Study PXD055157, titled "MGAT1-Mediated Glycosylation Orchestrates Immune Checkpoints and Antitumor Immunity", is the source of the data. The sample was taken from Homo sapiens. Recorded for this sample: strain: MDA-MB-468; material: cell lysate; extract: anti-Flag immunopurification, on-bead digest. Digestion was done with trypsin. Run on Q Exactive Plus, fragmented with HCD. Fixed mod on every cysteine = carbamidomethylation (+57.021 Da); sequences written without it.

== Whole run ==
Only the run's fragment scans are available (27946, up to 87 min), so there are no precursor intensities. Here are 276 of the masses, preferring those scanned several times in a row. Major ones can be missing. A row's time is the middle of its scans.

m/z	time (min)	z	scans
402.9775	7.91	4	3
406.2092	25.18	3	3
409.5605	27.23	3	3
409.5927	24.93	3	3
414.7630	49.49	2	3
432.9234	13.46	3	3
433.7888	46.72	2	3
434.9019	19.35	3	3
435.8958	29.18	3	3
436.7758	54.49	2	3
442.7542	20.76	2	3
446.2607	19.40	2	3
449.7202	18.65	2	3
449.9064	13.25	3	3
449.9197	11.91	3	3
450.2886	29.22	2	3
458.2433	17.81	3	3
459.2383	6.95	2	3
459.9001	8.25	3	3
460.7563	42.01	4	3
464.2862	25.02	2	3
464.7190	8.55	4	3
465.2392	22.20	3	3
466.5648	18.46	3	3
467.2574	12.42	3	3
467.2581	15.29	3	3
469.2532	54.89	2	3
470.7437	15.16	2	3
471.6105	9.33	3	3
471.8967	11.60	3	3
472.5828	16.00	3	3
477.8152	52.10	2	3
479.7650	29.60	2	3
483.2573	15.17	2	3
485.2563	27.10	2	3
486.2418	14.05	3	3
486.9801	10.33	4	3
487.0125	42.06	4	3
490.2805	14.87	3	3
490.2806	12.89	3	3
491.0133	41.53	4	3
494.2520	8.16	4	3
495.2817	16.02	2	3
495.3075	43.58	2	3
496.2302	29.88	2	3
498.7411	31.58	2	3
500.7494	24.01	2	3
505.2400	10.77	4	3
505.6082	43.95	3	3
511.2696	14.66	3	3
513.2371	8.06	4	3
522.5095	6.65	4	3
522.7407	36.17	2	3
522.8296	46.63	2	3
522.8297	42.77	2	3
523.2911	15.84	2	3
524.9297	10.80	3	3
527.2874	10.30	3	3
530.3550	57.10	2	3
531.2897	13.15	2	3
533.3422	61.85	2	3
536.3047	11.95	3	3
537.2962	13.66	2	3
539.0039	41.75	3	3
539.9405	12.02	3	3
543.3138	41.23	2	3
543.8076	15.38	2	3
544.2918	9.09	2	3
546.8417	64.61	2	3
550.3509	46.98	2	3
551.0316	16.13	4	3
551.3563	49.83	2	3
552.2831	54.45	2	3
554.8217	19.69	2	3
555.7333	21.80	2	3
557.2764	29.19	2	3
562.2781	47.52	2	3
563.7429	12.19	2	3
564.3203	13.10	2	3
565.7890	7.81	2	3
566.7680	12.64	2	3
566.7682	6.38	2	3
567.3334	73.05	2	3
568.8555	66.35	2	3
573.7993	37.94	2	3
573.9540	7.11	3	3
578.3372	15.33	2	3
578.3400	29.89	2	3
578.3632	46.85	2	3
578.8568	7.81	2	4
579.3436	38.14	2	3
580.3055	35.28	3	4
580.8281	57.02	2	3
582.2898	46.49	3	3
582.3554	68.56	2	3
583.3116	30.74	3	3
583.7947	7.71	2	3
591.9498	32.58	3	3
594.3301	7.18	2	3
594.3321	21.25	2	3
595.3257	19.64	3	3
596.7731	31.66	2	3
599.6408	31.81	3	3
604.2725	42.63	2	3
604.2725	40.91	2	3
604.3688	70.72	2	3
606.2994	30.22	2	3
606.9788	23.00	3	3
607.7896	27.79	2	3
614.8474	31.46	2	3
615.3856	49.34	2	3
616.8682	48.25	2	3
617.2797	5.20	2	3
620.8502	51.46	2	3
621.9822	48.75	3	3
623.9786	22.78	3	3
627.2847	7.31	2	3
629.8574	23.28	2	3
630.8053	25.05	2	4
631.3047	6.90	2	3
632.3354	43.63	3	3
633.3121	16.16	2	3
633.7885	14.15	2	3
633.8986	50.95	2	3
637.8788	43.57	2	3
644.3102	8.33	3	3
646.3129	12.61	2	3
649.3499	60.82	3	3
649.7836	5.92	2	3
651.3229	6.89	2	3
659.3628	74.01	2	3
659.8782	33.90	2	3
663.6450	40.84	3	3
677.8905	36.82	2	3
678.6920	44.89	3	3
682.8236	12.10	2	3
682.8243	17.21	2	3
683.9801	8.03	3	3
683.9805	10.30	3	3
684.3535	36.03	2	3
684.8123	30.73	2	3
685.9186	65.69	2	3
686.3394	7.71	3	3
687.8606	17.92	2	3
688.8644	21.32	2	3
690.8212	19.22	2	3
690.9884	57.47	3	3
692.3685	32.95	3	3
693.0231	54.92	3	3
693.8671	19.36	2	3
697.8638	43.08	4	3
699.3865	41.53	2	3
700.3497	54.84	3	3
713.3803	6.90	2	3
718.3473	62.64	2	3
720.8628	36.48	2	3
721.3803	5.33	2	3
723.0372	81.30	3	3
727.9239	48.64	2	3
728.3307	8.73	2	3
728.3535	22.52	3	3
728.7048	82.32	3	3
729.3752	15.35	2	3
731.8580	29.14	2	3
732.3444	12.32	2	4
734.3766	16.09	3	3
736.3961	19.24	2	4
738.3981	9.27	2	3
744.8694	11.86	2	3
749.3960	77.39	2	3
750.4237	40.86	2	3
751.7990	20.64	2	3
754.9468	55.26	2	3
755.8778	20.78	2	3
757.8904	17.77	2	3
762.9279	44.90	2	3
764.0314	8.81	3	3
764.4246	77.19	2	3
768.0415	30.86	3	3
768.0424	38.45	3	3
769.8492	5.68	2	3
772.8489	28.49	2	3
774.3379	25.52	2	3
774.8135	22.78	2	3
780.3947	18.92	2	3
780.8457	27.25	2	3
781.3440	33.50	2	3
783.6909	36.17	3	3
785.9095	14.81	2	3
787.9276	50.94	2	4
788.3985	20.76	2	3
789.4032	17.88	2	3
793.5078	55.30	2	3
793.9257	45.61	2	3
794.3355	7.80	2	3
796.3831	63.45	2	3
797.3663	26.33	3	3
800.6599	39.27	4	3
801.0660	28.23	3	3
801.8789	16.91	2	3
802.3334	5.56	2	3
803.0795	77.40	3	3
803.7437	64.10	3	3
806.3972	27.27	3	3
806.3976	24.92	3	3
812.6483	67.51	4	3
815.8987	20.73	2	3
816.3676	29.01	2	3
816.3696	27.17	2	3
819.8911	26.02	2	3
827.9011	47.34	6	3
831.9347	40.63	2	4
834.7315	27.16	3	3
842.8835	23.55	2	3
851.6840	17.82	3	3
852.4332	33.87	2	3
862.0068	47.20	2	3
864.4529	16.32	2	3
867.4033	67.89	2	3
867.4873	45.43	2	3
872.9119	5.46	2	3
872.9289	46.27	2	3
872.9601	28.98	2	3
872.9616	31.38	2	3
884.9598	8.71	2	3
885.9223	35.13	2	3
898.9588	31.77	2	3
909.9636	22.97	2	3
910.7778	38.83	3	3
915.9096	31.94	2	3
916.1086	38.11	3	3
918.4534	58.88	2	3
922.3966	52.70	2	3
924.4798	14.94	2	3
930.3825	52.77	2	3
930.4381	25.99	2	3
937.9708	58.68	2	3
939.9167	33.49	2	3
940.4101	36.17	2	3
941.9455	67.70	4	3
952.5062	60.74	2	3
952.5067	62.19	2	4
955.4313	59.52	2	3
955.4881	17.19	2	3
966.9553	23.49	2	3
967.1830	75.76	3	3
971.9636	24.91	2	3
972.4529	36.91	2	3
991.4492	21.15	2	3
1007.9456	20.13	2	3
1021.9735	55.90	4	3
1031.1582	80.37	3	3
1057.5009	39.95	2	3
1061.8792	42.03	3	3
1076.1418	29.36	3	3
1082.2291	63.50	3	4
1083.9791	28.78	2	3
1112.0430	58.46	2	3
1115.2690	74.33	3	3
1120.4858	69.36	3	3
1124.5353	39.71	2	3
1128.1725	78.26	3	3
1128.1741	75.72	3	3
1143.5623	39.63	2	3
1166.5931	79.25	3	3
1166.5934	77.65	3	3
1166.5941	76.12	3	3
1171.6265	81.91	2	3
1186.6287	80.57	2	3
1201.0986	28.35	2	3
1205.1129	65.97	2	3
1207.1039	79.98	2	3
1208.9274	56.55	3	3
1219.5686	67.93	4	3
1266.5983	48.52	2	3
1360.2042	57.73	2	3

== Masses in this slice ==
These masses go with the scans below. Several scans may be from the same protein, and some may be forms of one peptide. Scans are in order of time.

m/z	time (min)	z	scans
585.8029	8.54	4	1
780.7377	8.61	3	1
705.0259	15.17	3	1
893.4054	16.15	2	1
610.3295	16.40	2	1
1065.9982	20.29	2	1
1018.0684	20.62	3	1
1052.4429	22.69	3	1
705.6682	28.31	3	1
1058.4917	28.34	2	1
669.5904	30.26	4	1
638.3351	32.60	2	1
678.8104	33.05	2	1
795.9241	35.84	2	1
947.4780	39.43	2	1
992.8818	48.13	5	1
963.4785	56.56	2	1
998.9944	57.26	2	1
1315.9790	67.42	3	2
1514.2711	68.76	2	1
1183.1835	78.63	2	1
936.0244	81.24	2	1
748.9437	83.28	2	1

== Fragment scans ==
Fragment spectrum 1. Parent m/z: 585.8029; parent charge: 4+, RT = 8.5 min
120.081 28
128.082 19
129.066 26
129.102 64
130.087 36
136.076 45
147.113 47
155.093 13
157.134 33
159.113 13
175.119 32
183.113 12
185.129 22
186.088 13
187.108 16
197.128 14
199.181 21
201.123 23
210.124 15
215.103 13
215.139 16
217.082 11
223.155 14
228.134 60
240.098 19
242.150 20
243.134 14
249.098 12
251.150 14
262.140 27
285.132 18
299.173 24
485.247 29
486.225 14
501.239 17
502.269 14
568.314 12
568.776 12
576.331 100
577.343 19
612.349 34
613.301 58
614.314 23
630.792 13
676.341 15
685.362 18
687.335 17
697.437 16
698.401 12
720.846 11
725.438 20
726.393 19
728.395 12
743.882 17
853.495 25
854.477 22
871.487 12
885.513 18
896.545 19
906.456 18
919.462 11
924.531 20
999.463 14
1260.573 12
Candidate peptides:
* ARQEQLQLINNQLREEDDK | fairly high, 90%
Matched peaks:
120.081 28 n/a
128.082 19 n/a
129.066 26 n/a
129.102 64 y1-H2O
130.087 36 y1-NH3
136.076 45 n/a
147.113 47 y1
155.093 13 n/a
157.134 33 n/a
159.113 13 n/a
175.119 32 n/a
183.113 12 n/a
185.129 22 n/a
186.088 13 n/a
187.108 16 n/a
197.128 14 n/a
199.181 21 n/a
201.123 23 n/a
210.124 15 n/a
215.103 13 n/a
215.139 16 n/a
217.082 11 n/a
223.155 14 n/a
228.134 60 n/a
240.098 19 n/a
242.150 20 n/a
243.134 14 n/a
249.098 12 n/a
251.150 14 n/a
262.140 27 y2
285.132 18 n/a
299.173 24 n/a
485.247 29 b4
486.225 14 n/a
501.239 17 n/a
502.269 14 n/a
568.314 12 n/a
568.776 12 n/a
576.331 100 n/a
577.343 19 n/a
612.349 34 n/a
613.301 58 b5
614.314 23 n/a
630.792 13 y10++
676.341 15 n/a
685.362 18 n/a
687.335 17 y11++
697.437 16 n/a
698.401 12 n/a
720.846 11 n/a
725.438 20 n/a
726.393 19 b6
728.395 12 n/a
743.882 17 y12++
853.495 25 n/a
854.477 22 n/a
871.487 12 n/a
885.513 18 n/a
896.545 19 n/a
906.456 18 n/a
919.462 11 y15-H2O++
924.531 20 n/a
999.463 14 n/a
1260.573 12 y10

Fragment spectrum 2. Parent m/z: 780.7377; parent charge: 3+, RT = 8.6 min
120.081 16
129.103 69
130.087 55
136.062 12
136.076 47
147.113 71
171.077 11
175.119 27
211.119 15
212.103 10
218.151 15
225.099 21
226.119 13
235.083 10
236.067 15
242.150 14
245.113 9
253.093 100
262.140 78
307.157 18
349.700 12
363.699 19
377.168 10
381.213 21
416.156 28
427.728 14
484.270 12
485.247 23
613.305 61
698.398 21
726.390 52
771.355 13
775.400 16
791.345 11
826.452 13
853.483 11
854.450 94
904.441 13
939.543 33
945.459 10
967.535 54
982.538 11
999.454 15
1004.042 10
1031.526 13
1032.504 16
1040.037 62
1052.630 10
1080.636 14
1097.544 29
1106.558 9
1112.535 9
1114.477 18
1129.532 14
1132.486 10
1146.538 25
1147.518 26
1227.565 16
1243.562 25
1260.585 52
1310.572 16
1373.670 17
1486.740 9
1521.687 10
Same neutral mass as scan 1, in a different charge state and at about the same time. Shared peaks include that scan's b4, b5, b6, y1, y2 and y10.
Candidate peptides:
* ARQEQLQLINNQLREEDDK | high, 99%
Matched peaks:
120.081 16 n/a
129.103 69 y1-H2O
130.087 55 y1-NH3
136.062 12 n/a
136.076 47 n/a
147.113 71 y1
171.077 11 n/a
175.119 27 n/a
211.119 15 b2-NH3
212.103 10 n/a
218.151 15 n/a
225.099 21 n/a
226.119 13 n/a
235.083 10 n/a
236.067 15 n/a
242.150 14 int QL
245.113 9 y2-NH3
253.093 100 n/a
262.140 78 y2
307.157 18 b5++
349.700 12 n/a
363.699 19 b6++
377.168 10 y3
381.213 21 n/a
416.156 28 n/a
427.728 14 b7++
484.270 12 b8++
485.247 23 b4
613.305 61 b5
698.398 21 a6
726.390 52 b6
771.355 13 n/a
775.400 16 n/a
791.345 11 y6
826.452 13 a7
853.483 11 b14++
854.450 94 b7
904.441 13 y7
939.543 33 a8
945.459 10 n/a
967.535 54 b8
982.538 11 n/a
999.454 15 n/a
1004.042 10 n/a
1031.526 13 b17-NH3++
1032.504 16 y8
1040.037 62 b17++
1052.630 10 n/a
1080.636 14 n/a
1097.544 29 b18++
1106.558 9 n/a
1112.535 9 n/a
1114.477 18 n/a
1129.532 14 n/a
1132.486 10 n/a
1146.538 25 y9
1147.518 26 n/a
1227.565 16 n/a
1243.562 25 y10-NH3
1260.585 52 y10
1310.572 16 n/a
1373.670 17 y11
1486.740 9 y12
1521.687 10 n/a

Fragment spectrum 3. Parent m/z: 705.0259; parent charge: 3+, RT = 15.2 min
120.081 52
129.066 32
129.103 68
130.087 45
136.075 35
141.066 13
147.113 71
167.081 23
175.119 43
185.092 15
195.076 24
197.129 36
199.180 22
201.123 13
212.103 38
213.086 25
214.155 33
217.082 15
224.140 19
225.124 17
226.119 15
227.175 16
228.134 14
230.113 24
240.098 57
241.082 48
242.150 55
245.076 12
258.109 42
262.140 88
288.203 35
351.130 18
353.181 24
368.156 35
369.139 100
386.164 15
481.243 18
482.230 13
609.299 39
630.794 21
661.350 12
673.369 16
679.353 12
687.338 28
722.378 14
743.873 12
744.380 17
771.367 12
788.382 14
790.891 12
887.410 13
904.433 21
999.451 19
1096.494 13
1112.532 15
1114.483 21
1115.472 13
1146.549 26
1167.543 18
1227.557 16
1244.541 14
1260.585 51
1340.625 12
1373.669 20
Against scan 1, this peptide measures about 227.13 Da lighter. Recurring here: scan 1's y1, y2, y10, y10++, y11++ and y12++. Shifted by that mass: that scan's b5 to 386.164 (b3 here).
Candidate peptides:
* QEQLQLINNQLREEDDK | high, 99%
Matched peaks:
120.081 52 n/a
129.066 32 n/a
129.103 68 y1-H2O
130.087 45 y1-NH3
136.075 35 n/a
141.066 13 n/a
147.113 71 y1
167.081 23 n/a
175.119 43 n/a
185.092 15 n/a
195.076 24 n/a
197.129 36 n/a
199.180 22 int LI-CO
201.123 13 n/a
212.103 38 n/a
213.086 25 n/a
214.155 33 int QL-CO
217.082 15 int ED-CO
224.140 19 n/a
225.124 17 n/a
226.119 15 n/a
227.175 16 int LI
228.134 14 int IN
230.113 24 a2
240.098 57 b2-H2O
241.082 48 b2-NH3
242.150 55 int QL
245.076 12 int ED
258.109 42 b2
262.140 88 y2
288.203 35 n/a
351.130 18 n/a
353.181 24 n/a
368.156 35 b3-H2O
369.139 100 b3-NH3
386.164 15 b3
481.243 18 b4-H2O
482.230 13 b4-NH3
609.299 39 b5-H2O
630.794 21 y10++
661.350 12 n/a
673.369 16 n/a
679.353 12 n/a
687.338 28 y11++
722.378 14 b6-H2O
743.873 12 y12++
744.380 17 y12++ iso1
771.367 12 n/a
788.382 14 n/a
790.891 12 n/a
887.410 13 y7-NH3
904.433 21 y7
999.451 19 n/a
1096.494 13 n/a
1112.532 15 n/a
1114.483 21 n/a
1115.472 13 n/a
1146.549 26 y9
1167.543 18 n/a
1227.557 16 n/a
1244.541 14 n/a
1260.585 51 y10
1340.625 12 n/a
1373.669 20 y11

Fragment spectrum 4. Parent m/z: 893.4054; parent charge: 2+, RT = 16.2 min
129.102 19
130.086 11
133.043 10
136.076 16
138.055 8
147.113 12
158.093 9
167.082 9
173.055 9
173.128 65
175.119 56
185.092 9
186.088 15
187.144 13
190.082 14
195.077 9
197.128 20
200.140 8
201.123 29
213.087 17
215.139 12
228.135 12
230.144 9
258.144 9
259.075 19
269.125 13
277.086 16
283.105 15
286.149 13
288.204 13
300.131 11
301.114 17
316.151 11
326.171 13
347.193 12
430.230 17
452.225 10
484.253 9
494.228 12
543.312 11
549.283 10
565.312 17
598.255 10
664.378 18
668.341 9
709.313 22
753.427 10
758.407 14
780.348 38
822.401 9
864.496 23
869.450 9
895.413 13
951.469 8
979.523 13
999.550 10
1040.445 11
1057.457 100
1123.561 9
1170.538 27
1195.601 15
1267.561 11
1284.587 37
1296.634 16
Candidate peptides:
* NNCTTSEDSLVLYNR | high, 99%
Matched peaks:
129.102 19 n/a
130.086 11 n/a
133.043 10 immonium C(cam)
136.076 16 immonium Y
138.055 8 n/a
147.113 12 n/a
158.093 9 y1-NH3
167.082 9 n/a
173.055 9 n/a
173.128 65 n/a
175.119 56 y1
185.092 9 n/a
186.088 15 n/a
187.144 13 n/a
190.082 14 n/a
195.077 9 n/a
197.128 20 n/a
200.140 8 n/a
201.123 29 n/a
213.087 17 n/a
215.139 12 n/a
228.135 12 n/a
230.144 9 n/a
258.144 9 n/a
259.075 19 n/a
269.125 13 n/a
277.086 16 n/a
283.105 15 n/a
286.149 13 n/a
288.204 13 n/a
300.131 11 n/a
301.114 17 n/a
316.151 11 n/a
326.171 13 n/a
347.193 12 n/a
430.230 17 n/a
452.225 10 y3
484.253 9 n/a
494.228 12 n/a
543.312 11 n/a
549.283 10 n/a
565.312 17 y4
598.255 10 n/a
664.378 18 y5
668.341 9 n/a
709.313 22 n/a
753.427 10 n/a
758.407 14 n/a
780.348 38 n/a
822.401 9 n/a
864.496 23 y7
869.450 9 n/a
895.413 13 n/a
951.469 8 n/a
979.523 13 y8
999.550 10 n/a
1040.445 11 n/a
1057.457 100 n/a
1123.561 9 n/a
1170.538 27 n/a
1195.601 15 y10
1267.561 11 n/a
1284.587 37 n/a
1296.634 16 y11

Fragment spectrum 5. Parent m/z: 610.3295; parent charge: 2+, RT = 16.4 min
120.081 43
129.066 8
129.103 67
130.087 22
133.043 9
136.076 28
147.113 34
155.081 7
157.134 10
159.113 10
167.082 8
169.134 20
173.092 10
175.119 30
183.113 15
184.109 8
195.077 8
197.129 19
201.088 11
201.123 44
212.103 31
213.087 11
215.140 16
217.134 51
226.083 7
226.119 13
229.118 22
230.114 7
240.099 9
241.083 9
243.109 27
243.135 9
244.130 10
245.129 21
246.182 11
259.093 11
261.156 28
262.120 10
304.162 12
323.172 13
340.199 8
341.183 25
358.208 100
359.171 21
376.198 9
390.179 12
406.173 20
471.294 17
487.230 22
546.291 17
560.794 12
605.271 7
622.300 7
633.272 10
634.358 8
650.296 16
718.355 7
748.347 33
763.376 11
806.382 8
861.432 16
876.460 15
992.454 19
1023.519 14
Candidate peptides:
* VPFNQYLPNK | high, 99%
Matched peaks:
120.081 43 immonium F
129.066 8 n/a
129.103 67 y1-H2O
130.087 22 y1-NH3
133.043 9 n/a
136.076 28 immonium Y
147.113 34 y1
155.081 7 n/a
157.134 10 n/a
159.113 10 n/a
167.082 8 n/a
169.134 20 a2
173.092 10 n/a
175.119 30 n/a
183.113 15 n/a
184.109 8 n/a
195.077 8 n/a
197.129 19 b2
201.088 11 n/a
201.123 44 n/a
212.103 31 n/a
213.087 11 n/a
215.140 16 n/a
217.134 51 n/a
226.083 7 n/a
226.119 13 n/a
229.118 22 n/a
230.114 7 n/a
240.099 9 n/a
241.083 9 n/a
243.109 27 n/a
243.135 9 n/a
244.130 10 y2-NH3
245.129 21 n/a
246.182 11 n/a
259.093 11 n/a
261.156 28 y2
262.120 10 n/a
304.162 12 n/a
323.172 13 n/a
340.199 8 y3-H2O
341.183 25 y3-NH3
358.208 100 y3
359.171 21 int PFN
376.198 9 n/a
390.179 12 int FNQ
406.173 20 int NQY
471.294 17 y4
487.230 22 int PFNQ
546.291 17 n/a
560.794 12 y9++
605.271 7 n/a
622.300 7 n/a
633.272 10 n/a
634.358 8 y5
650.296 16 int PFNQY
718.355 7 n/a
748.347 33 n/a
763.376 11 int PFNQYL
806.382 8 n/a
861.432 16 n/a
876.460 15 y7
992.454 19 n/a
1023.519 14 y8

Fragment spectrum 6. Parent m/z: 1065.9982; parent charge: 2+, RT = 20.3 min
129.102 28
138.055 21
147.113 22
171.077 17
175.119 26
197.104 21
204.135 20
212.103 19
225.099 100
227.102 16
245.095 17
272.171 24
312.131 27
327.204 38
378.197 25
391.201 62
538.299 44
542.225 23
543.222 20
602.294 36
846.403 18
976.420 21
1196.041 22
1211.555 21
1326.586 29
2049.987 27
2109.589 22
Candidate peptides:
* SHSTEPNLSSFLNDPNPM(ox)K | fairly high, 90%
Matched peaks:
129.102 28 y1-H2O
138.055 21 n/a
147.113 22 y1
171.077 17 n/a
175.119 26 n/a
197.104 21 a2
204.135 20 n/a
212.103 19 n/a
225.099 100 b2
227.102 16 n/a
245.095 17 n/a
272.171 24 n/a
312.131 27 b3
327.204 38 y3-CH4SO
378.197 25 n/a
391.201 62 y3
538.299 44 y5-CH4SO
542.225 23 b5
543.222 20 n/a
602.294 36 y5
846.403 18 n/a
976.420 21 n/a
1196.041 22 n/a
1211.555 21 n/a
1326.586 29 n/a
2049.987 27 n/a
2109.589 22 n/a

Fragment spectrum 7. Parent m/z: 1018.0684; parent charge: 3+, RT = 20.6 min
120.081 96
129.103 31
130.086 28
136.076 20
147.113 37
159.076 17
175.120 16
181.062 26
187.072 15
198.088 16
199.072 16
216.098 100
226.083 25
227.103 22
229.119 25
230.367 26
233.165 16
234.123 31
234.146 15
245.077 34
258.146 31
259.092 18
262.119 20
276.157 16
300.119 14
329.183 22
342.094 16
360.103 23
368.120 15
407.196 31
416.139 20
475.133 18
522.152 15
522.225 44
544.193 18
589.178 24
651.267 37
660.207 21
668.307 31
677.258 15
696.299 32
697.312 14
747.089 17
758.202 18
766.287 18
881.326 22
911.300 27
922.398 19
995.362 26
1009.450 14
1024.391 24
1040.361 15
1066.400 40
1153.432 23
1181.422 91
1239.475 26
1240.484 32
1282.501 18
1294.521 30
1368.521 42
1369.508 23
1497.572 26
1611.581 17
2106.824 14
Candidate peptides:
* SQLDDHPESDDEENFIDANDDEDMEK | high, 99%
Matched peaks:
120.081 96 immonium F
129.103 31 y1-H2O
130.086 28 y1-NH3
136.076 20 n/a
147.113 37 y1
159.076 17 int DA-CO
175.120 16 n/a
181.062 26 n/a
187.072 15 int DA
198.088 16 b2-H2O
199.072 16 b2-NH3
216.098 100 b2
226.083 25 n/a
227.103 22 int PE
229.119 25 int LD
230.367 26 n/a
233.165 16 n/a
234.123 31 int NF-CO
234.146 15 n/a
245.077 34 int DE
258.146 31 y2-H2O
259.092 18 int EE
262.119 20 int NF
276.157 16 y2
300.119 14 n/a
329.183 22 b3
342.094 16 int DDE-H2O
360.103 23 int DDE
368.120 15 int DDH
407.196 31 y3
416.139 20 int DAND
475.133 18 int DDED
522.152 15 n/a
522.225 44 y4
544.193 18 int PESDD
589.178 24 n/a
651.267 37 y5
660.207 21 n/a
668.307 31 n/a
677.258 15 n/a
696.299 32 b6
697.312 14 n/a
747.089 17 n/a
758.202 18 n/a
766.287 18 y6
881.326 22 y7
911.300 27 n/a
922.398 19 b8
995.362 26 y8
1009.450 14 n/a
1024.391 24 n/a
1040.361 15 n/a
1066.400 40 y9
1153.432 23 n/a
1181.422 91 y10
1239.475 26 b11
1240.484 32 b11 iso1
1282.501 18 n/a
1294.521 30 y11
1368.521 42 b12
1369.508 23 n/a
1497.572 26 b13
1611.581 17 b14
2106.824 14 n/a

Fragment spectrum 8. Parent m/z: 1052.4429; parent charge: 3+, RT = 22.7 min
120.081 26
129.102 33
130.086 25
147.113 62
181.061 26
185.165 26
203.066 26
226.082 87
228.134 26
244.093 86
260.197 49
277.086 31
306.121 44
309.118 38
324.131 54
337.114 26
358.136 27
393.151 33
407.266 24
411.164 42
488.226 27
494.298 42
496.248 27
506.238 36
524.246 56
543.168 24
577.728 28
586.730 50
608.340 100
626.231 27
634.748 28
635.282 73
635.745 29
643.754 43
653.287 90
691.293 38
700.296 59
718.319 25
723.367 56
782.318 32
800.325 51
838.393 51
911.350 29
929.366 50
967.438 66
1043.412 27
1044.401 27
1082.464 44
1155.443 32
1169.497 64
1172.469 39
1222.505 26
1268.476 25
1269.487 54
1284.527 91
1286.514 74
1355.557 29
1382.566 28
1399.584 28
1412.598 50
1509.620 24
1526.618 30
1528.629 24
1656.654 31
Candidate peptides:
* EGHSLEM(ox)ENENLVEN(deam)GADSDEDDNSFLK via the M+1 peak | low, 60%
* EGHSLEM(ox)ENENLVENGADSDEDDNSFLK via the M+2 peak | very low, 25%
Deamidation and a 13C precursor both add about 1 Da.
Matched peaks for the first candidate:
120.081 26 immonium F
129.102 33 y1-H2O
130.086 25 y1-NH3
147.113 62 y1
181.061 26 n/a
185.165 26 n/a
203.066 26 int DS
226.082 87 int EN-H2O
228.134 26 int NL
244.093 86 int EN
260.197 49 y2
277.086 31 int EM(ox)
306.121 44 b3-H2O
309.118 38 n/a
324.131 54 b3
337.114 26 n/a
358.136 27 int NEN
393.151 33 b4-H2O
407.266 24 y3
411.164 42 b4
488.226 27 n/a
494.298 42 y4
496.248 27 n/a
506.238 36 b5-H2O
524.246 56 b5
543.168 24 n/a
577.728 28 b10-H2O++
586.730 50 b10++
608.340 100 y5
626.231 27 n/a
634.748 28 b11-H2O++
635.282 73 b6-H2O
635.745 29 n/a
643.754 43 b11++
653.287 90 b6
691.293 38 b12-H2O++
700.296 59 b12++
718.319 25 n/a
723.367 56 y6
782.318 32 b7-H2O
800.325 51 b7
838.393 51 y7
911.350 29 b8-H2O
929.366 50 b8
967.438 66 y8
1043.412 27 b9
1044.401 27 n/a
1082.464 44 y9
1155.443 32 n/a
1169.497 64 y10
1172.469 39 n/a
1222.505 26 b11-CH4SO
1268.476 25 b11-H2O
1269.487 54 b11-H2O iso1
1284.527 91 y11
1286.514 74 n/a
1355.557 29 y12
1382.566 28 b12-NH3
1399.584 28 b12
1412.598 50 n/a
1509.620 24 n/a
1526.618 30 n/a
1528.629 24 n/a
1656.654 31 y15

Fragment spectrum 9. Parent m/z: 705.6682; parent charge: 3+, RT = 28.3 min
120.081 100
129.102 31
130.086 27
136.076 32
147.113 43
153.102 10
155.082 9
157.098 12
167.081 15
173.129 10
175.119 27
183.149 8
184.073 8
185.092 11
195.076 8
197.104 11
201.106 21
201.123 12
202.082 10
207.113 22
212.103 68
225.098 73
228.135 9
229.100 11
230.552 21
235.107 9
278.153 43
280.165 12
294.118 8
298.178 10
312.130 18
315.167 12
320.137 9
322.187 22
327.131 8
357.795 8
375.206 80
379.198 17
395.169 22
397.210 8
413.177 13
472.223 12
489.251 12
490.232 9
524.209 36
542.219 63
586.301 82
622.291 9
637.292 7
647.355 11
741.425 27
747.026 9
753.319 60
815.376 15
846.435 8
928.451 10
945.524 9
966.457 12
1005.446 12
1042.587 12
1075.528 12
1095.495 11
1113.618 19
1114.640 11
Compared with scan 6, the neutral mass is about 16.00 Da lighter. The peaks in common include that scan's b2, b3, b5 and y1. Shifted by that mass: that scan's y3 to 375.206, y5 to 586.301.
Candidate peptides:
* SHSTEPNLSSFLNDPNPMK | high, 99%
Matched peaks:
120.081 100 immonium F
129.102 31 y1-H2O
130.086 27 y1-NH3
136.076 32 n/a
147.113 43 y1
153.102 10 n/a
155.082 9 n/a
157.098 12 n/a
167.081 15 n/a
173.129 10 int LS-CO
175.119 27 n/a
183.149 8 n/a
184.073 8 n/a
185.092 11 n/a
195.076 8 n/a
197.104 11 a2
201.106 21 int PM-CO
201.123 12 int LS
202.082 10 n/a
207.113 22 int SF-CO
212.103 68 int PN
225.098 73 b2
228.135 9 int NL
229.100 11 int PM
230.552 21 n/a
235.107 9 int SF
278.153 43 y2
280.165 12 n/a
294.118 8 b3-H2O
298.178 10 n/a
312.130 18 b3
315.167 12 int NLS
320.137 9 b6++
322.187 22 n/a
327.131 8 int NDP
357.795 8 n/a
375.206 80 y3
379.198 17 n/a
395.169 22 b4-H2O
397.210 8 n/a
413.177 13 b4
472.223 12 y4-NH3
489.251 12 y4
490.232 9 int FLND
524.209 36 b5-H2O
542.219 63 b5
586.301 82 y5
622.291 9 n/a
637.292 7 n/a
647.355 11 n/a
741.425 27 n/a
747.026 9 n/a
753.319 60 b7
815.376 15 y7
846.435 8 n/a
928.451 10 y8
945.524 9 n/a
966.457 12 n/a
1005.446 12 n/a
1042.587 12 n/a
1075.528 12 y9
1095.495 11 n/a
1113.618 19 n/a
1114.640 11 n/a

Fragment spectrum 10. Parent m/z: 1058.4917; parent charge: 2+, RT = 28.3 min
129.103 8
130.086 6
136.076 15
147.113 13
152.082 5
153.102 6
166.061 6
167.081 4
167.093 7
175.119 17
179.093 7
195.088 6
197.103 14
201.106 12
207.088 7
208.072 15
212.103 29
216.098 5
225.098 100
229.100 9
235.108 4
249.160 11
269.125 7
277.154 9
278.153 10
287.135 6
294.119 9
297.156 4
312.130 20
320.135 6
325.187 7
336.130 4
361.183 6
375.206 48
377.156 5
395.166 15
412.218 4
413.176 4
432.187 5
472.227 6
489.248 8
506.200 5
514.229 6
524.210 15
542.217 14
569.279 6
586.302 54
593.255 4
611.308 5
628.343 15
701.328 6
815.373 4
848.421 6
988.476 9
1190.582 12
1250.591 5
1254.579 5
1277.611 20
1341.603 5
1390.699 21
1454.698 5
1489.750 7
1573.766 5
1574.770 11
Candidate peptides:
* SHSTEPNLSSFLNDPNPMK via the M+1 peak | very low, 35%
* SHSTEPN(deam)LSSFLNDPNPMK | very low, 25%
* SHSTEPNLSSFLN(deam)DPNPMK | very low, 15%
Matched peaks for the first candidate:
129.103 8 y1-H2O
130.086 6 y1-NH3
136.076 15 n/a
147.113 13 y1
152.082 5 n/a
153.102 6 n/a
166.061 6 n/a
167.081 4 n/a
167.093 7 n/a
175.119 17 n/a
179.093 7 n/a
195.088 6 n/a
197.103 14 a2
201.106 12 int PM-CO
207.088 7 b2-H2O
208.072 15 n/a
212.103 29 int PN
216.098 5 n/a
225.098 100 b2
229.100 9 int PM
235.108 4 int SF
249.160 11 n/a
269.125 7 n/a
277.154 9 n/a
278.153 10 y2
287.135 6 n/a
294.119 9 b3-H2O
297.156 4 n/a
312.130 20 b3
320.135 6 n/a
325.187 7 int PNL
336.130 4 n/a
361.183 6 n/a
375.206 48 y3
377.156 5 n/a
395.166 15 b4-H2O
412.218 4 int PNLS
413.176 4 b4
432.187 5 n/a
472.227 6 y4-NH3
489.248 8 y4
506.200 5 n/a
514.229 6 a5
524.210 15 b5-H2O
542.217 14 b5
569.279 6 y5-NH3
586.302 54 y5
593.255 4 n/a
611.308 5 n/a
628.343 15 n/a
701.328 6 y6
815.373 4 y7
848.421 6 n/a
988.476 9 n/a
1190.582 12 n/a
1250.591 5 n/a
1254.579 5 n/a
1277.611 20 n/a
1341.603 5 n/a
1390.699 21 n/a
1454.698 5 n/a
1489.750 7 n/a
1573.766 5 y14
1574.770 11 y14 iso1

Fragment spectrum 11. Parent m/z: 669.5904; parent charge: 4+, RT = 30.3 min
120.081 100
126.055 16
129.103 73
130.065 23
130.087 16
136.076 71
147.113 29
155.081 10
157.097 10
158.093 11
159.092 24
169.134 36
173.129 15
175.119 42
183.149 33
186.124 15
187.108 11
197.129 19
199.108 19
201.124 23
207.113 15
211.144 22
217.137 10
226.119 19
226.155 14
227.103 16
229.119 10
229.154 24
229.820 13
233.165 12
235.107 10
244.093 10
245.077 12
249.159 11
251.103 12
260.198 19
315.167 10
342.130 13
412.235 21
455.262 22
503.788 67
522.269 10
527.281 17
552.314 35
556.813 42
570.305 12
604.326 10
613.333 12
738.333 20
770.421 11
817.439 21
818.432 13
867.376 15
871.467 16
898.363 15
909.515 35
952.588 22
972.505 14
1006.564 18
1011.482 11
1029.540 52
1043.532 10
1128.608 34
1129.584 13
Candidate peptides:
* PKWPPEDEISKPEVPEDVDLDLK | fairly high, 85%
Matched peaks:
120.081 100 n/a
126.055 16 n/a
129.103 73 y1-H2O
130.065 23 n/a
130.087 16 y1-NH3
136.076 71 n/a
147.113 29 y1
155.081 10 n/a
157.097 10 n/a
158.093 11 n/a
159.092 24 immonium W
169.134 36 n/a
173.129 15 n/a
175.119 42 n/a
183.149 33 n/a
186.124 15 n/a
187.108 11 n/a
197.129 19 n/a
199.108 19 n/a
201.124 23 n/a
207.113 15 n/a
211.144 22 n/a
217.137 10 n/a
226.119 19 n/a
226.155 14 b2
227.103 16 n/a
229.119 10 n/a
229.154 24 n/a
229.820 13 n/a
233.165 12 n/a
235.107 10 n/a
244.093 10 n/a
245.077 12 n/a
249.159 11 n/a
251.103 12 n/a
260.198 19 y2
315.167 10 n/a
342.130 13 n/a
412.235 21 b3
455.262 22 n/a
503.788 67 n/a
522.269 10 y9++
527.281 17 n/a
552.314 35 n/a
556.813 42 n/a
570.305 12 n/a
604.326 10 n/a
613.333 12 n/a
738.333 20 n/a
770.421 11 n/a
817.439 21 y7
818.432 13 n/a
867.376 15 n/a
871.467 16 n/a
898.363 15 n/a
909.515 35 n/a
952.588 22 n/a
972.505 14 n/a
1006.564 18 n/a
1011.482 11 n/a
1029.540 52 n/a
1043.532 10 y9
1128.608 34 n/a
1129.584 13 n/a

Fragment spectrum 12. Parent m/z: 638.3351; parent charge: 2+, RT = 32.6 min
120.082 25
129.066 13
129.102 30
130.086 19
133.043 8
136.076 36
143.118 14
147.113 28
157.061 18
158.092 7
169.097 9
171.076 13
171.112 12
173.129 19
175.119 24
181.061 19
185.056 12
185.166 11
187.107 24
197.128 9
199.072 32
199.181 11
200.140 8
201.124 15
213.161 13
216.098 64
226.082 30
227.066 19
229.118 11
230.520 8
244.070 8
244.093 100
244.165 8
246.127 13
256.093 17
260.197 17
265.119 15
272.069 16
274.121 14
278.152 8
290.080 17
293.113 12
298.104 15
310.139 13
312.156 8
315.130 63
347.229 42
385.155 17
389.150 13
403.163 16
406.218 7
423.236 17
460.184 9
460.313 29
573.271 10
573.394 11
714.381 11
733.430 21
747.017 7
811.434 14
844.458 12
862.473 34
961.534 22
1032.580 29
Candidate peptides:
* NEAVECLLSLK | high, 99%
Matched peaks:
120.082 25 n/a
129.066 13 n/a
129.102 30 y1-H2O
130.086 19 y1-NH3
133.043 8 immonium C(cam)
136.076 36 n/a
143.118 14 int AV-CO
147.113 28 y1
157.061 18 n/a
158.092 7 n/a
169.097 9 n/a
171.076 13 n/a
171.112 12 int AV
173.129 19 int LS-CO
175.119 24 n/a
181.061 19 n/a
185.056 12 n/a
185.166 11 n/a
187.107 24 n/a
197.128 9 n/a
199.072 32 n/a
199.181 11 n/a
200.140 8 n/a
201.124 15 int LS
213.161 13 n/a
216.098 64 a2
226.082 30 b2-H2O
227.066 19 b2-NH3
229.118 11 int VE
230.520 8 n/a
244.070 8 n/a
244.093 100 b2
244.165 8 n/a
246.127 13 int CL-CO
256.093 17 n/a
260.197 17 y2
265.119 15 n/a
272.069 16 int EC-H2O
274.121 14 int CL
278.152 8 n/a
290.080 17 int EC
293.113 12 n/a
298.104 15 b3-NH3
310.139 13 n/a
312.156 8 n/a
315.130 63 b3
347.229 42 y3
385.155 17 int ECL-H2O
389.150 13 int VEC
403.163 16 int ECL
406.218 7 n/a
423.236 17 n/a
460.184 9 int AVEC
460.313 29 y4
573.271 10 n/a
573.394 11 y5
714.381 11 n/a
733.430 21 y6
747.017 7 n/a
811.434 14 n/a
844.458 12 y7-H2O
862.473 34 y7
961.534 22 y8
1032.580 29 y9

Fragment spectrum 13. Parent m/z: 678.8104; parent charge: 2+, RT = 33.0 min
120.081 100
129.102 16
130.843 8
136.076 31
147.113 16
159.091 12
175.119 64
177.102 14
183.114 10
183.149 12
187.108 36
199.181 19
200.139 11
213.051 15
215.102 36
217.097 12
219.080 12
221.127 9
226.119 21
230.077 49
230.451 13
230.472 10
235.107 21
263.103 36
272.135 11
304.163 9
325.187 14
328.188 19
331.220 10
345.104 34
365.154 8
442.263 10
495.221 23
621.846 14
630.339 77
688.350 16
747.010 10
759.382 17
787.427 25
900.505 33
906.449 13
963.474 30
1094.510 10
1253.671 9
Candidate peptides:
* FDMGFEPQVMR | high, 99%
Matched peaks:
120.081 100 immonium F
129.102 16 n/a
130.843 8 n/a
136.076 31 n/a
147.113 16 n/a
159.091 12 n/a
175.119 64 y1
177.102 14 n/a
183.114 10 n/a
183.149 12 n/a
187.108 36 n/a
199.181 19 n/a
200.139 11 n/a
213.051 15 n/a
215.102 36 n/a
217.097 12 n/a
219.080 12 n/a
221.127 9 n/a
226.119 21 n/a
230.077 49 n/a
230.451 13 n/a
230.472 10 n/a
235.107 21 a2
263.103 36 b2
272.135 11 n/a
304.163 9 n/a
325.187 14 int PQV
328.188 19 n/a
331.220 10 n/a
345.104 34 n/a
365.154 8 n/a
442.263 10 n/a
495.221 23 n/a
621.846 14 n/a
630.339 77 y5
688.350 16 n/a
747.010 10 n/a
759.382 17 y6
787.427 25 n/a
900.505 33 n/a
906.449 13 y7
963.474 30 y8
1094.510 10 y9
1253.671 9 n/a

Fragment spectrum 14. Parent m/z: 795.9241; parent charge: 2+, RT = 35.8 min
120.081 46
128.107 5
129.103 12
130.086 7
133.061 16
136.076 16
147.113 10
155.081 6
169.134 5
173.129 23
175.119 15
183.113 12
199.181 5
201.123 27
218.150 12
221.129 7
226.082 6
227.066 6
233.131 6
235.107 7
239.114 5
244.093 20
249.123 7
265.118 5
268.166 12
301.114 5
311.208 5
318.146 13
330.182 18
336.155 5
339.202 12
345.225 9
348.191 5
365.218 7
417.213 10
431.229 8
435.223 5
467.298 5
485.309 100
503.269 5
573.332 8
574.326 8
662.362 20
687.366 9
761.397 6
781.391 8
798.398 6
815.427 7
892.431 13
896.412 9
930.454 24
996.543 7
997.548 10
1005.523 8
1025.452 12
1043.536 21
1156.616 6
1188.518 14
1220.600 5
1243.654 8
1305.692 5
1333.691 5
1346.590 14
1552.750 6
Candidate peptides:
* VTFSLLDQSDPGLAK | high, 99%
Matched peaks:
120.081 46 immonium F
128.107 5 n/a
129.103 12 y1-H2O
130.086 7 y1-NH3
133.061 16 n/a
136.076 16 n/a
147.113 10 y1
155.081 6 int PG
169.134 5 n/a
173.129 23 a2
175.119 15 n/a
183.113 12 b2-H2O
199.181 5 n/a
201.123 27 b2
218.150 12 y2
221.129 7 int TF-CO
226.082 6 n/a
227.066 6 n/a
233.131 6 n/a
235.107 7 int FS
239.114 5 n/a
244.093 20 int DQ
249.123 7 int TF
265.118 5 n/a
268.166 12 int PGL
301.114 5 n/a
311.208 5 n/a
318.146 13 int TFS-H2O
330.182 18 b3-H2O
336.155 5 int TFS
339.202 12 int PGLA
345.225 9 n/a
348.191 5 b3
365.218 7 n/a
417.213 10 b4-H2O
431.229 8 n/a
435.223 5 b4
467.298 5 n/a
485.309 100 y5
503.269 5 n/a
573.332 8 n/a
574.326 8 n/a
662.362 20 n/a
687.366 9 y7
761.397 6 n/a
781.391 8 n/a
798.398 6 y8-NH3
815.427 7 y8
892.431 13 n/a
896.412 9 n/a
930.454 24 y9
996.543 7 n/a
997.548 10 n/a
1005.523 8 n/a
1025.452 12 n/a
1043.536 21 y10
1156.616 6 y11
1188.518 14 n/a
1220.600 5 n/a
1243.654 8 y12
1305.692 5 n/a
1333.691 5 n/a
1346.590 14 n/a
1552.750 6 n/a

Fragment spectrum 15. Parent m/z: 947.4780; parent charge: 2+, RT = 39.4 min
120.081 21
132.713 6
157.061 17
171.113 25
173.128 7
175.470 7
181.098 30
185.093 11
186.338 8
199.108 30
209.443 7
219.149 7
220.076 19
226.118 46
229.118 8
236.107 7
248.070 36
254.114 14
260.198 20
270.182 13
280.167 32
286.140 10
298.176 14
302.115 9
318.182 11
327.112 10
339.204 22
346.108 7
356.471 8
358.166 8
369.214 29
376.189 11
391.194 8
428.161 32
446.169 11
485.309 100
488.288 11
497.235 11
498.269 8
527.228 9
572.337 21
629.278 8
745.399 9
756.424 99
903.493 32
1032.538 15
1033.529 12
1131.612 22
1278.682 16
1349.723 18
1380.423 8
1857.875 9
Candidate peptides:
* CSPTVAFVEFPSSPQLK | high, 99%
Matched peaks:
120.081 21 immonium F
132.713 6 n/a
157.061 17 n/a
171.113 25 int VA
173.128 7 n/a
175.470 7 n/a
181.098 30 int PT-H2O
185.093 11 int SP
186.338 8 n/a
199.108 30 int PT
209.443 7 n/a
219.149 7 n/a
220.076 19 a2
226.118 46 int PQ
229.118 8 int VE
236.107 7 n/a
248.070 36 b2
254.114 14 n/a
260.198 20 y2
270.182 13 n/a
280.167 32 int PTV-H2O
286.140 10 int SPT
298.176 14 int PTV
302.115 9 n/a
318.182 11 int VAF
327.112 10 b3-H2O
339.204 22 int PQL
346.108 7 n/a
356.471 8 n/a
358.166 8 n/a
369.214 29 int PTVA
376.189 11 int FVE
391.194 8 n/a
428.161 32 b4-H2O
446.169 11 b4
485.309 100 y4
488.288 11 n/a
497.235 11 int PSSPQ
498.269 8 n/a
527.228 9 b5-H2O
572.337 21 y5
629.278 8 n/a
745.399 9 n/a
756.424 99 y7
903.493 32 y8
1032.538 15 y9
1033.529 12 n/a
1131.612 22 y10
1278.682 16 y11
1349.723 18 y12
1380.423 8 n/a
1857.875 9 n/a

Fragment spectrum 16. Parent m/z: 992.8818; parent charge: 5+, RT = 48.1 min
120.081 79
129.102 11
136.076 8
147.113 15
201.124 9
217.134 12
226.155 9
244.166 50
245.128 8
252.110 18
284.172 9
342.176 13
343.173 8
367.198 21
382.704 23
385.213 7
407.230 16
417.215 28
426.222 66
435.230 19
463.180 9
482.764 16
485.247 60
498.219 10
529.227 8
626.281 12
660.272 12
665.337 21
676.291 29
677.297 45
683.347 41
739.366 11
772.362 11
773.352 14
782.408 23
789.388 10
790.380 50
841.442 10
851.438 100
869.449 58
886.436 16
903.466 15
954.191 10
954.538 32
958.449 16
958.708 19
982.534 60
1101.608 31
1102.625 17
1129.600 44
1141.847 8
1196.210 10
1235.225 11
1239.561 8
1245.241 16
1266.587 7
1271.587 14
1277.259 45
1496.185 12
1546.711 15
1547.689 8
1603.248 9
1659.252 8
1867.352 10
Candidate peptides: unidentified

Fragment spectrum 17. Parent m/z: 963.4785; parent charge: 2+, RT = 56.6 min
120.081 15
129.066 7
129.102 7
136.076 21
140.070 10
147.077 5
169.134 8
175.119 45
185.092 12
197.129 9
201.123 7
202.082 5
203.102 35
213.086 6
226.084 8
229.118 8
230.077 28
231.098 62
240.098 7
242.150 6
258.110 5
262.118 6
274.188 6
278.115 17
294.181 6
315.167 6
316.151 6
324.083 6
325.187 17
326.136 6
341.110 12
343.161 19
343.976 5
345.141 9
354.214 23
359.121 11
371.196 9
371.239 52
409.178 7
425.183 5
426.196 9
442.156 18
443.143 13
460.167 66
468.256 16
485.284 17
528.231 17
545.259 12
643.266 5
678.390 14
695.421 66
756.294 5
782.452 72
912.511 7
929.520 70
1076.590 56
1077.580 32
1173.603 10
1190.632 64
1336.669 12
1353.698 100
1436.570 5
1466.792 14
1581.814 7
Candidate peptides:
* TENDIYNFFSPLNPVR | high, 99%
Matched peaks:
120.081 15 immonium F
129.066 7 n/a
129.102 7 n/a
136.076 21 immonium Y
140.070 10 n/a
147.077 5 n/a
169.134 8 int PV-CO
175.119 45 y1
185.092 12 int SP
197.129 9 int PV
201.123 7 int DI-CO
202.082 5 int ND-CO
203.102 35 a2
213.086 6 b2-H2O
226.084 8 n/a
229.118 8 int DI
230.077 28 int ND
231.098 62 b2
240.098 7 n/a
242.150 6 n/a
258.110 5 n/a
262.118 6 int NF
274.188 6 y2
278.115 17 int YN
294.181 6 n/a
315.167 6 n/a
316.151 6 n/a
324.083 6 n/a
325.187 17 int PLN
326.136 6 n/a
341.110 12 int END-H2O
343.161 19 int NDI
343.976 5 n/a
345.141 9 b3
354.214 23 y3-NH3
359.121 11 int END
371.196 9 n/a
371.239 52 y3
409.178 7 n/a
425.183 5 int YNF
426.196 9 n/a
442.156 18 b4-H2O
443.143 13 b4-NH3
460.167 66 b4
468.256 16 y4-NH3
485.284 17 y4
528.231 17 n/a
545.259 12 n/a
643.266 5 n/a
678.390 14 y6-NH3
695.421 66 y6
756.294 5 n/a
782.452 72 y7
912.511 7 n/a
929.520 70 y8
1076.590 56 y9
1077.580 32 n/a
1173.603 10 y10-NH3
1190.632 64 y10
1336.669 12 y11-NH3
1353.698 100 y11
1436.570 5 n/a
1466.792 14 y12
1581.814 7 y13

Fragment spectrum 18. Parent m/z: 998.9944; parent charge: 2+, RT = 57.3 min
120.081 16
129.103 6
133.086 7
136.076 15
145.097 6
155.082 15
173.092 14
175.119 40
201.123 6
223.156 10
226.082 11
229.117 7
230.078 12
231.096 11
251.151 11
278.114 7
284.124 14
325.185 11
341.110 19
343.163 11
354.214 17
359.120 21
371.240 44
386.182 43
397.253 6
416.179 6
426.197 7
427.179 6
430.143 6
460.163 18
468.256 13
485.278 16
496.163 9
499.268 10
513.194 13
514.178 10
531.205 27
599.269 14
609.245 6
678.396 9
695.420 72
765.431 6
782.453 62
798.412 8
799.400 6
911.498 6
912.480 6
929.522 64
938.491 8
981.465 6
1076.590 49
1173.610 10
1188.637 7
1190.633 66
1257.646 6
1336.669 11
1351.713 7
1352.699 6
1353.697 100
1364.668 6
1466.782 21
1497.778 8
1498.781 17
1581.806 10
Against scan 17, this peptide measures about 71.03 Da heavier. Shared peaks include that scan's y6, y7, y8, y9, y10, y11, y12 and y13. Moved by the same mass: scan 17's b3 to 416.179 (b4 here), b4 to 531.205 (b5 here).
Candidate peptides:
* ATENDIYNFFSPLNPVR | high, 99%
Matched peaks:
120.081 16 immonium F
129.103 6 n/a
133.086 7 n/a
136.076 15 immonium Y
145.097 6 a2
155.082 15 b2-H2O
173.092 14 b2
175.119 40 y1
201.123 6 int DI-CO
223.156 10 n/a
226.082 11 n/a
229.117 7 int DI
230.078 12 int ND
231.096 11 int TE
251.151 11 n/a
278.114 7 int YN
284.124 14 b3-H2O
325.185 11 int PLN
341.110 19 int END-H2O
343.163 11 int NDI
354.214 17 y3-NH3
359.120 21 int END
371.240 44 y3
386.182 43 n/a
397.253 6 n/a
416.179 6 b4
426.197 7 n/a
427.179 6 n/a
430.143 6 n/a
460.163 18 n/a
468.256 13 y4-NH3
485.278 16 n/a
496.163 9 n/a
499.268 10 n/a
513.194 13 b5-H2O
514.178 10 b5-NH3
531.205 27 b5
599.269 14 n/a
609.245 6 n/a
678.396 9 y6-NH3
695.420 72 y6
765.431 6 y7-NH3
782.453 62 y7
798.412 8 n/a
799.400 6 n/a
911.498 6 n/a
912.480 6 n/a
929.522 64 y8
938.491 8 n/a
981.465 6 n/a
1076.590 49 y9
1173.610 10 y10-NH3
1188.637 7 n/a
1190.633 66 y10
1257.646 6 n/a
1336.669 11 y11-NH3
1351.713 7 n/a
1352.699 6 n/a
1353.697 100 y11
1364.668 6 n/a
1466.782 21 y12
1497.778 8 n/a
1498.781 17 n/a
1581.806 10 y13

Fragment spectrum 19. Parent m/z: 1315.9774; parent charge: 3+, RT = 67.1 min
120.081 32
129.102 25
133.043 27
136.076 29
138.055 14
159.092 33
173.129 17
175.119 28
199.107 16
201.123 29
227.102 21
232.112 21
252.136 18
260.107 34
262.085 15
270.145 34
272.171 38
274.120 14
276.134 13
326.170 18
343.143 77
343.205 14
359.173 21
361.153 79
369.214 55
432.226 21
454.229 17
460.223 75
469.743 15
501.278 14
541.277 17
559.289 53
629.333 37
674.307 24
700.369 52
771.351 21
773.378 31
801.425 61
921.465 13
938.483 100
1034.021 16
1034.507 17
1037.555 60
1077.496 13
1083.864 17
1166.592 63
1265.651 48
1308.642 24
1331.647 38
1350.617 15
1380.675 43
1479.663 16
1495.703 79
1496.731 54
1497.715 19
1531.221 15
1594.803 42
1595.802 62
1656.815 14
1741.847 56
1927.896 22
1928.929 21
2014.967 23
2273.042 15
Candidate peptides:
* VTCVVVDISKDDPEVQFSWFVDDVEVHTAQTQPR | high, 99%
Matched peaks:
120.081 32 immonium F
129.102 25 n/a
133.043 27 immonium C(cam)
136.076 29 n/a
138.055 14 n/a
159.092 33 immonium W
173.129 17 a2
175.119 28 y1
199.107 16 int PE-CO
201.123 29 b2
227.102 21 int PE
232.112 21 int CV-CO
252.136 18 n/a
260.107 34 int CV
262.085 15 int TC
270.145 34 n/a
272.171 38 y2
274.120 14 int SW
276.134 13 int QF
326.170 18 int PEV
343.143 77 b3-H2O
343.205 14 n/a
359.173 21 int CVV
361.153 79 b3
369.214 55 n/a
432.226 21 a4
454.229 17 int PEVQ
460.223 75 b4
469.743 15 y8++
501.278 14 y4
541.277 17 b5-H2O
559.289 53 b5
629.333 37 y5
674.307 24 n/a
700.369 52 y6
771.351 21 n/a
773.378 31 b7
801.425 61 y7
921.465 13 y8-NH3
938.483 100 y8
1034.021 16 n/a
1034.507 17 n/a
1037.555 60 y9
1077.496 13 n/a
1083.864 17 n/a
1166.592 63 y10
1265.651 48 y11
1308.642 24 n/a
1331.647 38 b12
1350.617 15 n/a
1380.675 43 y12
1479.663 16 n/a
1495.703 79 y13
1496.731 54 n/a
1497.715 19 n/a
1531.221 15 n/a
1594.803 42 y14
1595.802 62 y14 iso1
1656.815 14 b15
1741.847 56 y15
1927.896 22 y16
1928.929 21 n/a
2014.967 23 y17
2273.042 15 y19-NH3

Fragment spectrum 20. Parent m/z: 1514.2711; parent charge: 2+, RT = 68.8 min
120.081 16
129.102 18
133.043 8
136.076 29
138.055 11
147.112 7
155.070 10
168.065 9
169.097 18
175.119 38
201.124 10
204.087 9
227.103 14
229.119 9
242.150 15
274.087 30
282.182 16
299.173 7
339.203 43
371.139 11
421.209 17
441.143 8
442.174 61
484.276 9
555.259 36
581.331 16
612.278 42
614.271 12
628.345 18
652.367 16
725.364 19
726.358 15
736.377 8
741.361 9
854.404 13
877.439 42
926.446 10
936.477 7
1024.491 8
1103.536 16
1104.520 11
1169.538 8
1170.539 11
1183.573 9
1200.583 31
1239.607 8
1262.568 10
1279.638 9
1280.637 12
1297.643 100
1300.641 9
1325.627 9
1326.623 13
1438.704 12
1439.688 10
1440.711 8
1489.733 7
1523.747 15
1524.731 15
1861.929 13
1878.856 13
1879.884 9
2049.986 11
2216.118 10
Candidate peptides:
* (ac)-ACPALGLEALQPLQPEPPPEPAFSEAQK | high, 99%
Matched peaks:
120.081 16 immonium F
129.102 18 y1-H2O
133.043 8 immonium C(cam)
136.076 29 n/a
138.055 11 n/a
147.112 7 y1
155.070 10 n/a
168.065 9 n/a
169.097 18 int PA
175.119 38 n/a
201.124 10 n/a
204.087 9 n/a
227.103 14 int PE
229.119 9 n/a
242.150 15 int LQ
274.087 30 b2
282.182 16 int PAL
299.173 7 n/a
339.203 43 int LQP
371.139 11 b3
421.209 17 int PEPP
441.143 8 n/a
442.174 61 b4
484.276 9 n/a
555.259 36 b5
581.331 16 int PALGLE
612.278 42 b6
614.271 12 n/a
628.345 18 n/a
652.367 16 n/a
725.364 19 b7
726.358 15 n/a
736.377 8 n/a
741.361 9 n/a
854.404 13 b8
877.439 42 y8
926.446 10 n/a
936.477 7 n/a
1024.491 8 n/a
1103.536 16 y10
1104.520 11 n/a
1169.538 8 n/a
1170.539 11 n/a
1183.573 9 y11-NH3
1200.583 31 y11
1239.607 8 n/a
1262.568 10 n/a
1279.638 9 y12-H2O
1280.637 12 y12-H2O iso1
1297.643 100 y12
1300.641 9 n/a
1325.627 9 n/a
1326.623 13 n/a
1438.704 12 n/a
1439.688 10 n/a
1440.711 8 n/a
1489.733 7 n/a
1523.747 15 y14
1524.731 15 n/a
1861.929 13 y17
1878.856 13 n/a
1879.884 9 n/a
2049.986 11 n/a
2216.118 10 n/a

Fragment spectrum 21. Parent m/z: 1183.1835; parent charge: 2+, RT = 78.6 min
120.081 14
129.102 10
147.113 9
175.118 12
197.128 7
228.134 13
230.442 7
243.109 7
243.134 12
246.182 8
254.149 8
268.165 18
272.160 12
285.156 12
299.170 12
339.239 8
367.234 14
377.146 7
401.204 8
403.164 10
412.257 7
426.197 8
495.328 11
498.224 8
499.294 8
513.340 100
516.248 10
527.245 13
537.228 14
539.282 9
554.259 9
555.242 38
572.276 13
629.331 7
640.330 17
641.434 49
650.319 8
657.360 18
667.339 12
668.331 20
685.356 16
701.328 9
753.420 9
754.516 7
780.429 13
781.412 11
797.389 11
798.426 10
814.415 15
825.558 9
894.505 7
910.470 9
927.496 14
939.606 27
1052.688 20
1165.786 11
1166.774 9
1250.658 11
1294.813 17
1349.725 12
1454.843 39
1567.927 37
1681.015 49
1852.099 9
Candidate peptides:
* TGLENGILLCELLNAIKPGLVK | high, 99%
Matched peaks:
120.081 14 n/a
129.102 10 y1-H2O
147.113 9 y1
175.118 12 n/a
197.128 7 n/a
228.134 13 int LN
230.442 7 n/a
243.109 7 n/a
243.134 12 int LE
246.182 8 y2
254.149 8 b3-H2O
268.165 18 int PGL
272.160 12 b3
285.156 12 int NGI
299.170 12 int LNA
339.239 8 int IKP
367.234 14 int PGLV
377.146 7 n/a
401.204 8 b4
403.164 10 int LCE
412.257 7 int LLNA
426.197 8 n/a
495.328 11 n/a
498.224 8 b5-NH3
499.294 8 n/a
513.340 100 y5
516.248 10 int LLCE
527.245 13 n/a
537.228 14 n/a
539.282 9 n/a
554.259 9 b6-H2O
555.242 38 b6-NH3
572.276 13 b6
629.331 7 n/a
640.330 17 n/a
641.434 49 y6
650.319 8 n/a
657.360 18 a7
667.339 12 b7-H2O
668.331 20 b7-NH3
685.356 16 b7
701.328 9 n/a
753.420 9 n/a
754.516 7 y7
780.429 13 b8-H2O
781.412 11 b8-NH3
797.389 11 n/a
798.426 10 b8
814.415 15 n/a
825.558 9 y8
894.505 7 b9-NH3
910.470 9 n/a
927.496 14 n/a
939.606 27 y9
1052.688 20 y10
1165.786 11 y11
1166.774 9 n/a
1250.658 11 n/a
1294.813 17 y12
1349.725 12 n/a
1454.843 39 y13
1567.927 37 y14
1681.015 49 y15
1852.099 9 n/a

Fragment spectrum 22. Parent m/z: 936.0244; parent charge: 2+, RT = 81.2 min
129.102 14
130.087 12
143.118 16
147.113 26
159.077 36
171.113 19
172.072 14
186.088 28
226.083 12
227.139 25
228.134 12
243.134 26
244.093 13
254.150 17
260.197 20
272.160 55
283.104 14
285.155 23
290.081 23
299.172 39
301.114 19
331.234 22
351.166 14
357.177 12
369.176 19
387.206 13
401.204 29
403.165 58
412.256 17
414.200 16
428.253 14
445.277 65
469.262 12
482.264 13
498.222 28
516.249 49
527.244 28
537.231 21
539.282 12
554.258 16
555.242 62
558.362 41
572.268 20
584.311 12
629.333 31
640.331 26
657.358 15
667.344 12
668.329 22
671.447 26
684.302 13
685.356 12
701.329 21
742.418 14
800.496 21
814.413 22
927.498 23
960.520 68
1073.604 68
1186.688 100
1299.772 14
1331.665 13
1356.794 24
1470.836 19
Against scan 21, this peptide measures about 494.32 Da lighter. Recurring here: scan 21's b3, b4, b6, b7 and y1. Moved by the same mass: that scan's y7 to 260.197 (y2 here), y8 to 331.234 (y3 here), y9 to 445.277 (y4 here), y10 to 558.362 (y5 here), y12 to 800.496 (y7 here).
Candidate peptides:
* TGLENGILLCELLNAIK | high, 99%
Matched peaks:
129.102 14 y1-H2O
130.087 12 y1-NH3
143.118 16 int GL-CO
147.113 26 y1
159.077 36 b2
171.113 19 int GL
172.072 14 int NG
186.088 28 int NA
226.083 12 int EN-H2O
227.139 25 n/a
228.134 12 int LN
243.134 26 int LE
244.093 13 int EN
254.150 17 b3-H2O
260.197 20 y2
272.160 55 b3
283.104 14 int ENG-H2O
285.155 23 int NGI
290.081 23 int CE
299.172 39 int LNA
301.114 19 int ENG
331.234 22 y3
351.166 14 n/a
357.177 12 int LEN
369.176 19 n/a
387.206 13 int LLC
401.204 29 b4
403.165 58 int LCE
412.256 17 int LLNA
414.200 16 int GLEN
428.253 14 y4-NH3
445.277 65 y4
469.262 12 n/a
482.264 13 n/a
498.222 28 b5-NH3
516.249 49 int LLCE
527.244 28 n/a
537.231 21 n/a
539.282 12 n/a
554.258 16 b6-H2O
555.242 62 b6-NH3
558.362 41 y5
572.268 20 b6
584.311 12 n/a
629.333 31 n/a
640.331 26 n/a
657.358 15 a7
667.344 12 b7-H2O
668.329 22 b7-NH3
671.447 26 y6
684.302 13 n/a
685.356 12 b7
701.329 21 n/a
742.418 14 n/a
800.496 21 y7
814.413 22 n/a
927.498 23 n/a
960.520 68 y8
1073.604 68 y9
1186.688 100 y10
1299.772 14 y11
1331.665 13 n/a
1356.794 24 y12
1470.836 19 y13

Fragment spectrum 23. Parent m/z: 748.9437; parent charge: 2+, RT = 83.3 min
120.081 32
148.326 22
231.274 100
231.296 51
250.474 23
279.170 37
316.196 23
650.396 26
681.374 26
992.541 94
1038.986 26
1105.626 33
Candidate peptides:
* LPTPIAGLDNIILF | fairly high, 90%
Matched peaks:
120.081 32 immonium F
148.326 22 n/a
231.274 100 n/a
231.296 51 n/a
250.474 23 n/a
279.170 37 y2
316.196 23 n/a
650.396 26 b7
681.374 26 n/a
992.541 94 b10
1038.986 26 n/a
1105.626 33 b11

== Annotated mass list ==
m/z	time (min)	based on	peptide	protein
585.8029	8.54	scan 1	ARQEQLQLINNQLREEDDK	LIMCH1
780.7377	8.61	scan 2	ARQEQLQLINNQLREEDDK	LIMCH1
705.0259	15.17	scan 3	QEQLQLINNQLREEDDK	LIMCH1
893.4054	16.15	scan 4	NNCTTSEDSLVLYNR	EPRS1
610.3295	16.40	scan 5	VPFNQYLPNK	LIMCH1
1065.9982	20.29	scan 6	SHSTEPNLSSFLNDPNPM(ox)K	LIMCH1
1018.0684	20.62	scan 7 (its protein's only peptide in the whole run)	SQLDDHPESDDEENFIDANDDEDMEK	CEBPZ (rests on one peptide)
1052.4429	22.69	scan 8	EGHSLEM(ox)ENENLVEN(deam)GADSDEDDNSFLK via the M+1 peak (uncertain)	LIMA1
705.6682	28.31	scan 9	SHSTEPNLSSFLNDPNPMK	LIMCH1
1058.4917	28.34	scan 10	SHSTEPNLSSFLNDPNPMK via the M+1 peak (only a guess)	LIMCH1, if the peptide is right
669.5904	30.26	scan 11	PKWPPEDEISKPEVPEDVDLDLK	LIMA1
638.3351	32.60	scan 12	NEAVECLLSLK	EPRS1
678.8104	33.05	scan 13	FDMGFEPQVMR	DDX46
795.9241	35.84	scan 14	VTFSLLDQSDPGLAK	TRAF4
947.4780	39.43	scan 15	CSPTVAFVEFPSSPQLK	LIMCH1
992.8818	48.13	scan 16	unknown	-
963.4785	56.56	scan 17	TENDIYNFFSPLNPVR	HNRNPH1 (or a close relative)
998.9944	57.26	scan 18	ATENDIYNFFSPLNPVR	HNRNPH1 (or a close relative)
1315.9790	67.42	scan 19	VTCVVVDISKDDPEVQFSWFVDDVEVHTAQTQPR	-
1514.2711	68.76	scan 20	(ac)-ACPALGLEALQPLQPEPPPEPAFSEAQK	LIMCH1
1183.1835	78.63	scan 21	TGLENGILLCELLNAIKPGLVK	LIMCH1
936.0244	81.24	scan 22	TGLENGILLCELLNAIK	LIMCH1
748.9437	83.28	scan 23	LPTPIAGLDNIILF	LIMCH1

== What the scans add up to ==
- Scans 1, 2, 3, 5, 6, 9, 15, 20, 21, 22 and 23: 9 peptides of LIM and calponin homology domains-containing protein 1 (LIMCH1, Q9UPQ0). These scans cover residues 2-29, 46-67, 72-85, 264-273, 345-363, 469-487 and 669-685 of its 1083 residues. Scan 10 may belong here too.
- Scans 4 and 12: 2 peptides of Bifunctional glutamate/proline--tRNA ligase (EPRS1, P07814). These scans cover residues 742-756 and 851-861 of its 1512 residues.
- Scans 8 and 11: 2 peptides of LIM domain and actin-binding protein 1 (LIMA1, Q9UHB6). These scans cover residues 554-576 and 668-695 of its 759 residues.
- Scans 17 and 18: 2 peptides of Heterogeneous nuclear ribonucleoprotein H (HNRNPH1, P31943). These scans cover residues 300-316 of its 449 residues. Each could also come from a close relative.